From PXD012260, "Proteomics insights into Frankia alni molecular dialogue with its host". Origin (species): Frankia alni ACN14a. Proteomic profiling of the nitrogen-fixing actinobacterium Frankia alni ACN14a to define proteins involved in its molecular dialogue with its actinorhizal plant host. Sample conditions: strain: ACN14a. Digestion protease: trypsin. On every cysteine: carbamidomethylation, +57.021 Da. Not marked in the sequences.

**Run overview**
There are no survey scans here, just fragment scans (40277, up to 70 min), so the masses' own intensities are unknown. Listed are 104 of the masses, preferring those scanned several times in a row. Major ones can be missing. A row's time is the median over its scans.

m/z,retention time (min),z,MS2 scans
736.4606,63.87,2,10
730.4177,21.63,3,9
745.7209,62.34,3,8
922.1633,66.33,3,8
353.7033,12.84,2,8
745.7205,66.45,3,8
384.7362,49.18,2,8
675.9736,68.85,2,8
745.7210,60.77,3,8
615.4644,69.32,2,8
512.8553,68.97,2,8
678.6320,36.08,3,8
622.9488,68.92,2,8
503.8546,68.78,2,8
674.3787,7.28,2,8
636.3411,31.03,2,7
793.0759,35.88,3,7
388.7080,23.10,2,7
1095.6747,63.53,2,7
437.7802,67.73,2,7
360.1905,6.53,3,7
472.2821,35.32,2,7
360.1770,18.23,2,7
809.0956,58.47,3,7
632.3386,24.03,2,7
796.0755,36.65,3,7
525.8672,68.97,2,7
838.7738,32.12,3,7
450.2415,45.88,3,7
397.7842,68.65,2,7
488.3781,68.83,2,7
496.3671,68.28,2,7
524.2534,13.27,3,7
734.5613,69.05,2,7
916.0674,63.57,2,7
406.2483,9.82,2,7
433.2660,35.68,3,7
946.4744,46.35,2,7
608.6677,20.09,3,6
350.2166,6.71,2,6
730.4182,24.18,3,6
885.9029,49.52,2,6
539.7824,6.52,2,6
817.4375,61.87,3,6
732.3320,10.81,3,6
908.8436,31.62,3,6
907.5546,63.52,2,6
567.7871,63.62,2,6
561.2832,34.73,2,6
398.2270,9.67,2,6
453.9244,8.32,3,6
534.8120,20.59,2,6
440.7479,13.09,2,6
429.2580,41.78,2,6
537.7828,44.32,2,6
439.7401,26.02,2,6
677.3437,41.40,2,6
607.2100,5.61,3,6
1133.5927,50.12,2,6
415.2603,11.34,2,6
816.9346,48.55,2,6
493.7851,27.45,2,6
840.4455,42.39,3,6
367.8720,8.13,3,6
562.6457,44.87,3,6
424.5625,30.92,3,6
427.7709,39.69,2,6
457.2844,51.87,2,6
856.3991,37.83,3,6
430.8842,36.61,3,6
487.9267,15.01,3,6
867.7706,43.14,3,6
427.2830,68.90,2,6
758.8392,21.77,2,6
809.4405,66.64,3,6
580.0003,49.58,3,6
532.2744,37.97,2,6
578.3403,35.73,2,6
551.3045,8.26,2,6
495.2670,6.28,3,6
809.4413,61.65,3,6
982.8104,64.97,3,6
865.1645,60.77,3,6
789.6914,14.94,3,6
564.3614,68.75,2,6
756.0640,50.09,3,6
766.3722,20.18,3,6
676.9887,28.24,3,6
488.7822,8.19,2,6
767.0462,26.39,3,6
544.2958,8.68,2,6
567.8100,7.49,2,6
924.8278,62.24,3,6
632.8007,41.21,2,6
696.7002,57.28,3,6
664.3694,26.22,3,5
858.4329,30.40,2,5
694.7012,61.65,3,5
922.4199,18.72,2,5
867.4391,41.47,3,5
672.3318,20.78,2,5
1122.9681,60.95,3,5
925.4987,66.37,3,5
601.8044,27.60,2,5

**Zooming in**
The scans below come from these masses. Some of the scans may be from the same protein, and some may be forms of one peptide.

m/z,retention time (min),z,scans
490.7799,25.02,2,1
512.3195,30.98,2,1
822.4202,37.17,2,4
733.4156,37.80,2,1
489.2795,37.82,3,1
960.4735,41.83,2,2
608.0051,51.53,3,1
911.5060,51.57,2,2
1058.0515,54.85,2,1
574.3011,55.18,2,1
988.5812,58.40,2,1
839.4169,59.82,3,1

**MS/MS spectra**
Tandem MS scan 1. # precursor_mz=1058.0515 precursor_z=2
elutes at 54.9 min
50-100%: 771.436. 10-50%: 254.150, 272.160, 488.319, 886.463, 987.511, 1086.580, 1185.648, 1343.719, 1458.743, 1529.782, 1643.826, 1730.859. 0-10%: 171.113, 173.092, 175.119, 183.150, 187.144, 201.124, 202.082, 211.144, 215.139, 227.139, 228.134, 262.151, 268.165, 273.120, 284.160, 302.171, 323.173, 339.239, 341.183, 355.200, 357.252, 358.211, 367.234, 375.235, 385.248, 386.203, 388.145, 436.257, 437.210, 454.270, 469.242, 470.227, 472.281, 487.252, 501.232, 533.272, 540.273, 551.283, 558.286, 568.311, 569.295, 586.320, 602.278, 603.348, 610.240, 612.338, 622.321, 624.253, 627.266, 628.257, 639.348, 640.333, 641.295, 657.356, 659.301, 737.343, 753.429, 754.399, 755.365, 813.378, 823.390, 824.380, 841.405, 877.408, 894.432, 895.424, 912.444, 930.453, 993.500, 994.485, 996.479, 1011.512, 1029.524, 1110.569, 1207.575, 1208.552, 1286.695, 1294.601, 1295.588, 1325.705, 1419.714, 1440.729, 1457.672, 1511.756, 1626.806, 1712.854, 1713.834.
Assigned peaks:
* 771.436 = y7
* 1086.580 = y10
* 987.511 = y9
* 1458.743 = y14
* 1343.719 = y13
* 1185.648 = y11
* 488.319 = y4
* 272.160 = b3
* 1730.859 = y17
* 886.463 = y8
* 1529.782 = y15
* 254.150 = b3-H2O
* 1643.826 = y16
* 1286.695 = y12
* 262.151 = y2
* 657.356 = b7
* 912.444 = b10-H2O
* 175.119 = y1
* 367.234 = b4-H2O
* 375.235 = y3
* 171.113 = b2
* 640.333 = b7-NH3
* 1011.512 = b11-H2O
* 603.348 = y5
* 187.144 = int. TL-CO
* 454.270 = b5-H2O
* 639.348 = b7-H2O
* 586.320 = b6
* 1440.729 = y14-H2O
* 569.295 = b6-NH3
* 215.139 = int. TL
* 1325.705 = y13-H2O
* 357.252 = a4
* 1713.834 = y17-NH3
* 568.311 = b6-H2O
* 1712.854 = y17-H2O
* 273.120 = int. SNA
* 1626.806 = y16-NH3
* 385.248 = b4
* 755.365 = b8-NH3
* 388.145 = int. SNAD
* 930.453 = b10
* 472.281 = b5
* 1029.524 = b11
* 753.429 = y7-H2O
* 302.171 = int. TLS
* 173.092 = int. AT
* 202.082 = int. SN
* 386.203 = int. LSNA
* 358.211 = y3-NH3
* 201.124 = int. LS
* 284.160 = int. TLS-H2O
Proposed peptide: VATLSNADGTVVTDPADLLSR (confident, 99%)
Likely also present: DGEPLFYSPNGYGGLSDTAR, charge 2, m/z 1058.49; its peaks: b6 659.301, y10 996.479, y12 1207.575, y13 1294.601, y14 1457.672

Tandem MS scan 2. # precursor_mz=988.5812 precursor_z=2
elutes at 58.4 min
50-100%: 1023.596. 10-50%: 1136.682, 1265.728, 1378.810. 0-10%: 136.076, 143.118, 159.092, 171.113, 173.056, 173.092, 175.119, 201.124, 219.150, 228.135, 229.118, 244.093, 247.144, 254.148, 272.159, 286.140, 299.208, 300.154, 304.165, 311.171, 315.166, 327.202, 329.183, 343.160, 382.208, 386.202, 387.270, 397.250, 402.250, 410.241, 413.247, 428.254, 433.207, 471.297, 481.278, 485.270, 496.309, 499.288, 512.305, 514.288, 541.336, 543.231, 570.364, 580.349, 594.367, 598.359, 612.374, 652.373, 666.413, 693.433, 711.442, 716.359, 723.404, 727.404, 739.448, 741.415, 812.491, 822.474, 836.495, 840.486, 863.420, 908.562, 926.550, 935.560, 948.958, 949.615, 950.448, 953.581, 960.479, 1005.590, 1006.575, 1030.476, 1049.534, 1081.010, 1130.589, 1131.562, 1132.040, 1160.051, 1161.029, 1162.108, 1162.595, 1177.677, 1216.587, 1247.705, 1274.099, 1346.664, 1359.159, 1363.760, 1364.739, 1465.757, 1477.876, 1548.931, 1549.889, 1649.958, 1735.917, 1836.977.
Assigned peaks:
* 1023.596 = y11
* 1378.810 = y14
* 1265.728 = y13
* 1136.682 = y12
* 1477.876 = y15
* 481.278 = b6-H2O
* 739.448 = y15^2
* 175.119 = y1
* 499.288 = b6
* 840.486 = b9
* 580.349 = b7-H2O
* 598.359 = b7
* 926.550 = y10
* 1006.575 = y11-NH3
* 201.124 = int. VT
* 428.254 = b5
* 171.113 = b2
* 1548.931 = y16
* 1649.958 = y17
* 228.135 = b3
* 822.474 = b9-H2O
* 143.118 = a2
* 1247.705 = y13-H2O
* 329.183 = int. GVTA
* 299.208 = a4
* 570.364 = a7
* 1005.590 = y11-H2O
* 272.159 = int. VTA
* 512.305 = y11^2
* 327.202 = b4
* 711.442 = b8
* 471.297 = a6
* 693.433 = b8-H2O
* 935.560 = b10-H2O
* 812.491 = a9
* 410.241 = b5-H2O
* 953.581 = b10
* 173.092 = int. TA
Proposed peptide: GLGVTAVIELPPAGTLAGIAR (confident, 99%)

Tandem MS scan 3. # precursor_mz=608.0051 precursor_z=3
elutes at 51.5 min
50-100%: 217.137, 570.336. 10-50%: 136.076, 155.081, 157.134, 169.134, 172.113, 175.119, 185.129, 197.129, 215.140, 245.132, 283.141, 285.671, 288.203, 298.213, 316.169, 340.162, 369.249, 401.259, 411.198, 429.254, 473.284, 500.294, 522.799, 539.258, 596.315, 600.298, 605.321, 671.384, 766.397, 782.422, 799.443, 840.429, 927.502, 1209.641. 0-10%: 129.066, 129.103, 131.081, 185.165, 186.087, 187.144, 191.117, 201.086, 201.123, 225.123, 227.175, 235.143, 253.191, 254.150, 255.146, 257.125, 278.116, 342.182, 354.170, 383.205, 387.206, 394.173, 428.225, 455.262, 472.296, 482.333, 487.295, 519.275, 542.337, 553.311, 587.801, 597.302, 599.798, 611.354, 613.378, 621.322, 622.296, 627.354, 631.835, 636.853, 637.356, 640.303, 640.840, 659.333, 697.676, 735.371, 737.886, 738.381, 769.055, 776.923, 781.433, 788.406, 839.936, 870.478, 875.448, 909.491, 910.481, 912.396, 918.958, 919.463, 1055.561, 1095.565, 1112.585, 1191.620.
Assigned peaks:
* 570.336 = y5
* 217.137 = a2
* 316.169 = b3
* 245.132 = b2
* 799.443 = y7
* 671.384 = y6
* 283.141 = int. PGQ
* 605.321 = y12^2
* 927.502 = y9
* 175.119 = y1
* 596.315 = y12-H2O^2
* 285.671 = y5^2
* 298.213 = int. LAI
* 429.254 = b4
* 185.129 = int. LA
* 288.203 = y2
* 157.134 = int. LA-CO
* 411.198 = int. PGQGA
* 155.081 = int. PG
* 1209.641 = y12
* 539.258 = int. PGQGAQ
* 473.284 = y4
* 340.162 = int. PGQG
* 369.249 = int. AILA
* 782.422 = y7-NH3
* 401.259 = a4
* 870.478 = y8
* 1112.585 = y11
* 910.481 = y9-NH3
* 553.311 = y5-NH3
* 781.433 = y7-H2O
* 613.378 = b6
* 909.491 = y9-H2O
* 186.087 = int. GQ
* 519.275 = y10-H2O^2
* 542.337 = b5
* 631.835 = y13-H2O^2
* 1191.620 = y12-H2O
* 640.840 = y13^2
* 227.175 = int. IL
* 1055.561 = y10
* 257.125 = int. QGA
* 1095.565 = y11-NH3
* 129.066 = int. GA
Proposed peptide: MLAILAPGQGAQTPGQLR (confident, 99%)

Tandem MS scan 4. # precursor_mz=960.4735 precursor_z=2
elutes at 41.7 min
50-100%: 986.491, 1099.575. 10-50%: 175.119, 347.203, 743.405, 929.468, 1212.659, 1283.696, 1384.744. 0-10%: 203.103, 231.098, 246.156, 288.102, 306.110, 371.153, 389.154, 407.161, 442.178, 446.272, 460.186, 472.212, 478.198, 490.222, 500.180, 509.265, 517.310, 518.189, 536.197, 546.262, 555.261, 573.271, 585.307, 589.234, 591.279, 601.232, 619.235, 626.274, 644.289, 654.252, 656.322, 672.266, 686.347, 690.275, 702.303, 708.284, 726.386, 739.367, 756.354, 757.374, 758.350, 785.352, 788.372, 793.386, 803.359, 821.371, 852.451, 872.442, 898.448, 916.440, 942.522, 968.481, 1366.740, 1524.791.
Assigned peaks:
* 986.491 = y10
* 1099.575 = y11
* 1212.659 = y12
* 743.405 = y7
* 929.468 = y9
* 1283.696 = y13
* 1384.744 = y14
* 347.203 = y3
* 175.119 = y1
* 803.359 = b8-H2O
* 690.275 = b7-H2O
* 517.310 = y5
* 872.442 = y8
* 916.440 = b9-H2O
* 821.371 = b8
* 446.272 = y4
* 246.156 = y2
* 231.098 = b2
* 518.189 = b5-H2O
* 306.110 = int. TGM[+15.9949]
* 708.284 = b7
* 619.235 = b6-H2O
* 757.374 = b8-CH4SO
* 371.153 = b4-H2O
* 644.289 = b7-CH4SO
* 288.102 = int. TGM[+15.9949]-H2O
* 968.481 = y10-H2O
* 407.161 = int. TGM[+15.9949]T
* 536.197 = b5
* 203.103 = a2
* 1366.740 = y14-H2O
Proposed peptide: TETGM[+15.9949]TALLGGEPEAVTAR (confident, 99%)

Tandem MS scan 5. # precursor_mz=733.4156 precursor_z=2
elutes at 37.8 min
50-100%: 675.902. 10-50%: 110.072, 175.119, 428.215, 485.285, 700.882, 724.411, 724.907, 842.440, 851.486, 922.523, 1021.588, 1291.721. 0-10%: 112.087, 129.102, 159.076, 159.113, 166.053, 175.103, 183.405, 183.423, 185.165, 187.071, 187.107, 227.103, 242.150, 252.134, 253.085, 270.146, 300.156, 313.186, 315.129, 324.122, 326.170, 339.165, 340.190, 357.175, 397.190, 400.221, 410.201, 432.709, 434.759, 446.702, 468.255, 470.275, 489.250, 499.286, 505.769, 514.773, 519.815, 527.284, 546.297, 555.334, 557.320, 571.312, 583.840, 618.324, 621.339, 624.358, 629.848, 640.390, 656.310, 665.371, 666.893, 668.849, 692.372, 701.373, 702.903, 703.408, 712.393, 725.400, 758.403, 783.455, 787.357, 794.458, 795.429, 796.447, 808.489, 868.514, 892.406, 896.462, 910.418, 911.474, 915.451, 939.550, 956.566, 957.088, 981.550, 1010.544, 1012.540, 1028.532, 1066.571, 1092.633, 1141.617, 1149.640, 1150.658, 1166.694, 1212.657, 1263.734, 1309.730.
Assigned peaks:
* 675.902 = y15^2
* 175.119 = y1
* 922.523 = y10-NH3
* 724.907 = prec-NH3^2
* 851.486 = y9-NH3
* 428.215 = b5
* 485.285 = y5
* 724.411 = prec-H2O^2
* 1021.588 = y11-NH3
* 1291.721 = b15
* 1149.640 = b13
* 357.175 = b4
* 187.071 = b2
* 981.550 = b11
* 640.390 = y14^2
* 400.221 = a5
* 583.840 = y13^2
* 939.550 = y10
* 527.284 = b6
* 300.156 = b3
* 794.458 = y8-NH3
* 624.358 = y6-NH3
* 159.076 = a2
* 112.087 = immonium R-NH3
* 242.150 = int. ALG
* 434.759 = y9^2
* 313.186 = int. ALGA
* 868.514 = y9
* 410.201 = b5-H2O
* 1166.694 = y13
* 519.815 = y11^2
* 470.275 = y10^2
* 499.286 = a6
* 1092.633 = y12-NH3
* 555.334 = y12^2
* 468.255 = y5-NH3
* 339.165 = b4-H2O
Proposed peptide: DALGAVAGGIRPAAAR (confident, 99%)

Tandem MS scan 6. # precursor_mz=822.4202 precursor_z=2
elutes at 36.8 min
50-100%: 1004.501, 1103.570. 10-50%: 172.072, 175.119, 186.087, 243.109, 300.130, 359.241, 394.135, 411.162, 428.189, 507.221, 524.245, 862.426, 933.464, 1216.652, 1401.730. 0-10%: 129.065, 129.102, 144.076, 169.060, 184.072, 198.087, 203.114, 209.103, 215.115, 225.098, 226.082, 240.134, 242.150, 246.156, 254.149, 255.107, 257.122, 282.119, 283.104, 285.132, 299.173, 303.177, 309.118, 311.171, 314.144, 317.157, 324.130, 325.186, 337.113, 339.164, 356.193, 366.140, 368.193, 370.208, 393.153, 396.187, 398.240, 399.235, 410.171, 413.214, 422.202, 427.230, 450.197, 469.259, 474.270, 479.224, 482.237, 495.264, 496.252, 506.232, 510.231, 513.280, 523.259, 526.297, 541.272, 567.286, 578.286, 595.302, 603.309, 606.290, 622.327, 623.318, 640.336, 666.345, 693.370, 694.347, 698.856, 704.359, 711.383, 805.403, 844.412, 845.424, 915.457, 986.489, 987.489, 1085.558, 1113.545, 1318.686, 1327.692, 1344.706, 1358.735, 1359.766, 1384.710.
Assigned peaks:
* 1103.570 = y11
* 1004.501 = y10
* 862.426 = y8
* 933.464 = y9
* 1216.652 = y12
* 243.109 = b3
* 411.162 = b5-NH3
* 359.241 = y3
* 186.087 = int. GQ
* 172.072 = b2
* 428.189 = b5
* 524.245 = b6-NH3
* 1401.730 = y14
* 175.119 = y1
* 300.130 = b4
* 541.272 = b6
* 805.403 = y7
* 283.104 = b4-NH3
* 474.270 = y4
* 299.173 = int. GQI
* 226.082 = b3-NH3
* 257.122 = int. AGQ
* 513.280 = a6
* 704.359 = y6
* 1344.706 = y13
* 623.318 = b7-NH3
* 1085.558 = y11-H2O
* 694.347 = b8-NH3
* 215.115 = a3
* 523.259 = b6-H2O
* 314.144 = int. GAGQ
* 246.156 = y2
* 603.309 = y5
* 1384.710 = y14-NH3
* 987.489 = y10-H2O+i
* 986.489 = y10-H2O
* 129.065 = int. GA
* 282.119 = b4-H2O
* 370.208 = int. AGQI
* 242.150 = int. QI
* 915.457 = y9-H2O
* 144.076 = a2
* 640.336 = b7
* 225.098 = b3-H2O
* 711.383 = b8
* 844.412 = y8-H2O
* 622.327 = b7-H2O
* 1327.692 = y13-NH3
* 693.370 = b8-H2O
* 398.240 = int. GQIV
Proposed peptide: NGAGQIVAAGTTEDLAR (confident, 99%)

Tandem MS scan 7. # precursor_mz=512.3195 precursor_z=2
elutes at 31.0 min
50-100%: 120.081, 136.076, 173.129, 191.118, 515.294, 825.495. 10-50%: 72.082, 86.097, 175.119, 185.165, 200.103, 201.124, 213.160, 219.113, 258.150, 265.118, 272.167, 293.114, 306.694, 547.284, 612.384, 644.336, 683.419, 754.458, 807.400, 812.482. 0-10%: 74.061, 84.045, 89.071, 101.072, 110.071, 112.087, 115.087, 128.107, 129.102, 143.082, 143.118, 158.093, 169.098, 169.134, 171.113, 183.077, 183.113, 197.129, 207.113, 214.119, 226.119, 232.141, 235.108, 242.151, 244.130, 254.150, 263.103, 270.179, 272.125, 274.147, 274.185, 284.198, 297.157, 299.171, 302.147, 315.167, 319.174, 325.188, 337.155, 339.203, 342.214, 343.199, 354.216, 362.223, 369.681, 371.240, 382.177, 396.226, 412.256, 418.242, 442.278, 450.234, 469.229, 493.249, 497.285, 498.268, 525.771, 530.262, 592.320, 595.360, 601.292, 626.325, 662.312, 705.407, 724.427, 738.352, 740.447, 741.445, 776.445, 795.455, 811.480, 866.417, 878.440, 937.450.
Assigned peaks:
* 612.384 = y6
* 185.165 = a2
* 86.097 = immonium L/I
* 72.082 = immonium V
* 213.160 = b2
* 175.119 = y1
* 306.694 = y6^2
* 101.072 = immonium Q
* 811.480 = y8
* 274.185 = y2
* 371.240 = y3
* 354.216 = y3-NH3
* 442.278 = y4
* 84.045 = immonium Q-NH3
* 284.198 = b3
* 158.093 = y1-NH3
* 595.360 = y6-NH3
* 740.447 = y7
* 112.087 = immonium R-NH3
* 412.256 = b4
Proposed peptide: LVAQVAAPVR (confident, 99%)
Likely also present: TVAAAPQLVR, charge 2, m/z 513.31; its peaks: b2 201.124, b4 343.199, y6 683.419, y7 754.458, y8 825.495

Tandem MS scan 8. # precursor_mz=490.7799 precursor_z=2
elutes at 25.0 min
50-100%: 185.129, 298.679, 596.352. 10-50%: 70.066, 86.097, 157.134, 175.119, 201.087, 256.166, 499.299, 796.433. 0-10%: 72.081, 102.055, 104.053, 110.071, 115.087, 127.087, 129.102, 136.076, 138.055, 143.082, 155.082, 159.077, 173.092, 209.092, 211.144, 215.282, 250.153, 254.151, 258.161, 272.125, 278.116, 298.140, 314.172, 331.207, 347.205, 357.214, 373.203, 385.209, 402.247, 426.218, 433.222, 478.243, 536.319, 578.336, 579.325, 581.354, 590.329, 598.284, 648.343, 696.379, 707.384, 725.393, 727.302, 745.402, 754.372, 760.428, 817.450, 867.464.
Assigned peaks:
* 596.352 = y6
* 298.679 = y6^2
* 185.129 = b2
* 86.097 = immonium L/I
* 157.134 = a2
* 256.166 = b3
* 796.433 = y8
* 499.299 = y5
* 70.066 = immonium P
* 201.087 = int. AE
* 175.119 = y1
* 250.153 = y5^2
* 173.092 = int. AE-CO
* 725.393 = y7
* 867.464 = y9
* 143.082 = int. AA
* 272.125 = int. AAE
* 357.214 = a4
* 72.081 = immonium V
* 115.087 = int. AA-CO
* 385.209 = b4
* 102.055 = immonium E
* 402.247 = y4
* 331.207 = y3
* 298.140 = int. AEP
Proposed peptide: LAAEPPAGVR (confident, 99%)

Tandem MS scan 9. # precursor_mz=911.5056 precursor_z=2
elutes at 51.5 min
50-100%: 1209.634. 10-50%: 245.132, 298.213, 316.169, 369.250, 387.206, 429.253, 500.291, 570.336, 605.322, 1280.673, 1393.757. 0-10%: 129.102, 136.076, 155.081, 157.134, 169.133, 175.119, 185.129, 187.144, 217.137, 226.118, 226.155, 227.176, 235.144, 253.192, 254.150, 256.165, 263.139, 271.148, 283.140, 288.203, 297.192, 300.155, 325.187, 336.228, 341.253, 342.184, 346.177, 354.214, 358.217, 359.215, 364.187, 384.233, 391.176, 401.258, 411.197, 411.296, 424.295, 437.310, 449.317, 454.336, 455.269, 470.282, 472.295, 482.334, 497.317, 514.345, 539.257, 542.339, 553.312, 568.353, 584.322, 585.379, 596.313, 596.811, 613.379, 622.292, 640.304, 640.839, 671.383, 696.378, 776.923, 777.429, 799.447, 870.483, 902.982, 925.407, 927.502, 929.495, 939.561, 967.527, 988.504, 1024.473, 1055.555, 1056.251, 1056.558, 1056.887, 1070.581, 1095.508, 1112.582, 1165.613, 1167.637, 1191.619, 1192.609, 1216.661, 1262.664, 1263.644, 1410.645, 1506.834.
The same neutral mass as scan 3, at another charge and at about the same time. Shared peaks include that scan's y7, y8, y9, y10, y11, y12, y12^2 and y13^2.
Assigned peaks:
* 1209.634 = y12
* 316.169 = b3
* 1280.673 = y13
* 429.253 = b4
* 1393.757 = y14
* 605.322 = y12^2
* 245.132 = b2
* 570.336 = y5
* 298.213 = int. LAI
* 369.250 = int. AILA
* 927.502 = y9
* 175.119 = y1
* 401.258 = a4
* 217.137 = a2
* 1112.582 = y11
* 671.383 = y6
* 185.129 = int. LA
* 1192.609 = y12-NH3
* 155.081 = int. PG
* 283.140 = int. PGQ
* 640.839 = y13^2
* 542.339 = b5
* 799.447 = y7
* 157.134 = int. LA-CO
* 411.296 = int. LAIL
* 514.345 = a5
* 870.483 = y8
* 1055.555 = y10
* 596.811 = y12-NH3^2
* 613.379 = b6
* 1263.644 = y13-NH3
* 585.379 = a6
* 1191.619 = y12-H2O
* 227.176 = int. IL
* 539.257 = int. PGQGAQ
* 226.118 = int. APG
* 411.197 = int. PGQGA
* 1262.664 = y13-H2O
* 553.312 = y5-NH3
* 288.203 = y2
* 1506.834 = y15
* 596.313 = y12-H2O^2
Proposed peptide: MLAILAPGQGAQTPGQLR (confident, 99%)

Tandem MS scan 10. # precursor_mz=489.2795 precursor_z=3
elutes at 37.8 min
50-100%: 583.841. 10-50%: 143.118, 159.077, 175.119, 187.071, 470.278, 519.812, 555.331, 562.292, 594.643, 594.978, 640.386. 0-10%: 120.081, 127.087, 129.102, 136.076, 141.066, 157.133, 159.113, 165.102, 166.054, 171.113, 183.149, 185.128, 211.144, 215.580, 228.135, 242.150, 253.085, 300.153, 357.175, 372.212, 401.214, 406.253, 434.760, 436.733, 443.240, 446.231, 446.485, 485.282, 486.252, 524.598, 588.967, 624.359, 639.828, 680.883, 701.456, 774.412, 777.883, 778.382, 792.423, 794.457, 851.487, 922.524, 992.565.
The same neutral mass as scan 5, in a different charge state and at about the same time. The peaks in common include that scan's y1, y5, y9^2, y10^2, y11^2, y12^2, y13^2 and y14^2.
Assigned peaks:
* 583.841 = y13^2
* 640.386 = y14^2
* 519.812 = y11^2
* 187.071 = b2
* 159.077 = a2
* 555.331 = y12^2
* 470.278 = y10^2
* 143.118 = int. LG-CO
* 175.119 = y1
* 171.113 = int. LG
* 434.760 = y9^2
* 485.282 = y5
* 851.487 = y9-NH3
* 922.524 = y10-NH3
* 242.150 = int. ALG
* 157.133 = int. AL-CO
* 228.135 = int. GAV
* 300.153 = b3
* 357.175 = b4
* 624.359 = y6-NH3
* 794.457 = y8-NH3
* 406.253 = y8^2
* 185.128 = int. AL
Proposed peptide: DALGAVAGGIRPAAAR (confident, 99%)

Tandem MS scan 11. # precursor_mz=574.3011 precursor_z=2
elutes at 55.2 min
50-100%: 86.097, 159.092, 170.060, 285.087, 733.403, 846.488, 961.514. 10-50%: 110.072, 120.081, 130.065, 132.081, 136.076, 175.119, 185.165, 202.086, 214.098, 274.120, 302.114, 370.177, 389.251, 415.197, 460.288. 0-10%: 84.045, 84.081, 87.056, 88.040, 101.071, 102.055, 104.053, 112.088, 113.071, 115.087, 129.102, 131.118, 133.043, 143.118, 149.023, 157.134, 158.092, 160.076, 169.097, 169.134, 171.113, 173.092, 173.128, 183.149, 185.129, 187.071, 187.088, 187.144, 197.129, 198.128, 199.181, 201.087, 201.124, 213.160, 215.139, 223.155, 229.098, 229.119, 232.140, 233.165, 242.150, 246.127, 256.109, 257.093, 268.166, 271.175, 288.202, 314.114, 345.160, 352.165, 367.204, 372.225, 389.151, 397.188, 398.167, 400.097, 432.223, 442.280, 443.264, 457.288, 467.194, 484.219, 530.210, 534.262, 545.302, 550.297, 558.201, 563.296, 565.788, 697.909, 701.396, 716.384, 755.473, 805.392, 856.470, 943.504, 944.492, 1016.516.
Assigned peaks:
* 159.092 = immonium W
* 86.097 = immonium L/I
* 733.403 = y6
* 846.488 = y7
* 961.514 = y8
* 302.114 = b2
* 460.288 = y4
* 175.119 = y1
* 389.251 = y3
* 274.120 = a2
* 415.197 = b3
* 201.124 = int. DL-CO
* 288.202 = y2
* 133.043 = immonium C(cam)
* 565.788 = prec-NH3^2
* 158.092 = y1-NH3
* 157.134 = int. LA-CO
* 112.088 = immonium R-NH3
* 229.119 = int. DL
* 271.175 = y2-NH3
* 197.129 = int. TL-H2O
* 372.225 = y3-NH3
* 215.139 = int. TL
* 185.129 = int. LA
* 345.160 = int. CLA
* 88.040 = immonium D
* 389.151 = int. DLC
* 187.144 = int. TL-CO
* 397.188 = b3-H2O
* 944.492 = y8-NH3
* 943.504 = y8-H2O
* 173.092 = int. AT
* 367.204 = y6^2
* 443.264 = y4-NH3
* 442.280 = y4-H2O
Proposed peptide: WDLCLATLR (confident, 99%)

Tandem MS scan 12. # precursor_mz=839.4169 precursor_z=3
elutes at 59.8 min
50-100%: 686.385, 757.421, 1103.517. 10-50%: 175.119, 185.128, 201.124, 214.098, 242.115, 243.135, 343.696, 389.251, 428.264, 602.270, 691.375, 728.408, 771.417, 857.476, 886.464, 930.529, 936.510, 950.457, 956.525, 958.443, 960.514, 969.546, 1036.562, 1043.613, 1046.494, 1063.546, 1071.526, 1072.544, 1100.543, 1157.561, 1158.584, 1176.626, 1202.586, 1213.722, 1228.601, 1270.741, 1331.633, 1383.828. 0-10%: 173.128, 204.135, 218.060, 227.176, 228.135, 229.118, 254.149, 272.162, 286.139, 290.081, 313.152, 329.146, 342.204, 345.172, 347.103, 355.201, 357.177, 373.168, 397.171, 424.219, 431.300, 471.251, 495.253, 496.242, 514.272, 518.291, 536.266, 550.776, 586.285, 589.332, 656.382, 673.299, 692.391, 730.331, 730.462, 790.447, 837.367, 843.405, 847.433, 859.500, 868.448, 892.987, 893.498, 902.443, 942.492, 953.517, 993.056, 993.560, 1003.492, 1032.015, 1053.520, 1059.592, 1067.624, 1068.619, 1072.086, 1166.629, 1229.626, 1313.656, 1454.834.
Assigned peaks:
* 686.385 = y6
* 1103.517 = y10
* 757.421 = y7
* 886.464 = y8
* 1046.494 = y9
* 1202.586 = y11
* 958.443 = b9
* 175.119 = y1
* 1331.633 = y12
* 201.124 = int. ID-CO
* 343.696 = y6^2
* 389.251 = y3
* 1071.526 = b10
* 602.270 = b5
* 243.135 = int. LE
* 229.118 = int. ID
* 589.332 = y5
* 218.060 = int. GC
* 373.168 = b2
* 357.177 = int. AGID
* 1313.656 = b12
* 345.172 = a2
* 290.081 = int. CE
* 518.291 = y4
* 342.204 = int. IDL
* 286.139 = int. GID
* 1053.520 = b10-H2O
* 868.448 = y8-H2O
* 730.331 = b7
* 227.176 = int. LL
* 347.103 = int. GCE
Proposed peptide: WWSAAAGIDLLEVGCEAPAETIR via the M+1 peak (confident, 99%)

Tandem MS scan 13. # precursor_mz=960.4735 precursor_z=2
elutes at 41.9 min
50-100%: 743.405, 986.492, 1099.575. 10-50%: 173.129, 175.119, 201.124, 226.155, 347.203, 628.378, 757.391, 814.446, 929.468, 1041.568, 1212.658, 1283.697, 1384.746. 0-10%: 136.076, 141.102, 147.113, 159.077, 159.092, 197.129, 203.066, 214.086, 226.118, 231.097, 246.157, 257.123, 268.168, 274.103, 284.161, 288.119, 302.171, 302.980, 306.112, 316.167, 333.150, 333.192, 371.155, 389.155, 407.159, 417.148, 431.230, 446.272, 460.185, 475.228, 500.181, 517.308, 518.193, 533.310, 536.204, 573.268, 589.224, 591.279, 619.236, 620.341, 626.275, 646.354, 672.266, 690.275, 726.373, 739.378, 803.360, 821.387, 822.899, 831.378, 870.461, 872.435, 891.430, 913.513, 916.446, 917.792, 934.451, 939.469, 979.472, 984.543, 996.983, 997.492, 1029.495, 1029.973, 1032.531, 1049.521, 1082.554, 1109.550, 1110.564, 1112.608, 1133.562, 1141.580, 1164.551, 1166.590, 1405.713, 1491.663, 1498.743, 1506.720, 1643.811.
Same precursor as scan 4 and at about the same time. Recurring here: scan 4's y5, y7, y9, y10, y11, y12, y13 and y14.
Assigned peaks:
* 986.492 = y10
* 1099.575 = y11
* 743.405 = y7
* 1212.658 = y12
* 1283.697 = y13
* 929.468 = y9
* 173.129 = int. VT-CO
* 1384.746 = y14
* 175.119 = y1
* 347.203 = y3
* 757.391 = y15-H2O^2
* 201.124 = int. VT
* 690.275 = b7-H2O
* 517.308 = y5
* 803.360 = b8-H2O
* 916.446 = b9-H2O
* 446.272 = y4
* 518.193 = b5-H2O
* 231.097 = b2
* 306.112 = int. TGM[+15.9949]
* 246.157 = y2
* 646.354 = y6
* 1082.554 = y11-NH3
* 371.155 = b4-H2O
* 870.461 = b9-CH4SO
* 934.451 = b9
* 619.236 = b6-H2O
* 726.373 = y7-NH3
* 536.204 = b5
* 407.159 = int. TGM[+15.9949]T
Proposed peptide: TETGM[+15.9949]TALLGGEPEAVTAR (confident, 98%)
Likely also present: TGEENQGVIGLHHTGLADEYEPGLSVR, charge 3, m/z 960.14; its peaks: b2 159.077, b3 288.119, y6 628.378, y9 1049.521, y10 1164.551, b16 1643.811

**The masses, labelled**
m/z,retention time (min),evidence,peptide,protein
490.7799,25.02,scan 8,LAAEPPAGVR,[acyl-carrier-protein] S-malonyltransferase (Q0RE14)
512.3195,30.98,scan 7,LVAQVAAPVR,[acyl-carrier-protein] S-malonyltransferase (Q0RE14)
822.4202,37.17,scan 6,NGAGQIVAAGTTEDLAR,[acyl-carrier-protein] S-malonyltransferase (Q0RE14)
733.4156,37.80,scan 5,DALGAVAGGIRPAAAR,[acyl-carrier-protein] S-malonyltransferase (Q0RE14)
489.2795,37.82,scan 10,DALGAVAGGIRPAAAR,[acyl-carrier-protein] S-malonyltransferase (Q0RE14)
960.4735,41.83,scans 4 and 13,TETGM[+15.9949]TALLGGEPEAVTAR,[acyl-carrier-protein] S-malonyltransferase (Q0RE14)
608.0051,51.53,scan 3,MLAILAPGQGAQTPGQLR,[acyl-carrier-protein] S-malonyltransferase (Q0RE14)
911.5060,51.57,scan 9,MLAILAPGQGAQTPGQLR,[acyl-carrier-protein] S-malonyltransferase (Q0RE14)
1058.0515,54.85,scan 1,VATLSNADGTVVTDPADLLSR,[acyl-carrier-protein] S-malonyltransferase (Q0RE14)
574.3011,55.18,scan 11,WDLCLATLR,[acyl-carrier-protein] S-malonyltransferase (Q0RE14)
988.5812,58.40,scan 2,GLGVTAVIELPPAGTLAGIAR,[acyl-carrier-protein] S-malonyltransferase (Q0RE14)
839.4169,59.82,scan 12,WWSAAAGIDLLEVGCEAPAETIR via the M+1 peak,[acyl-carrier-protein] S-malonyltransferase (Q0RE14)

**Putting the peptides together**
- Scans 1, 2, 3, 4, 5, 6, 7, 8, 9, 10, 11, 12 and 13: 10 peptides of [acyl-carrier-protein] S-malonyltransferase (FRAAL5668, Q0RE14). These scans cover residues 1-18, 32-54, 129-147, 159-185 and 205-281 of its 341 residues.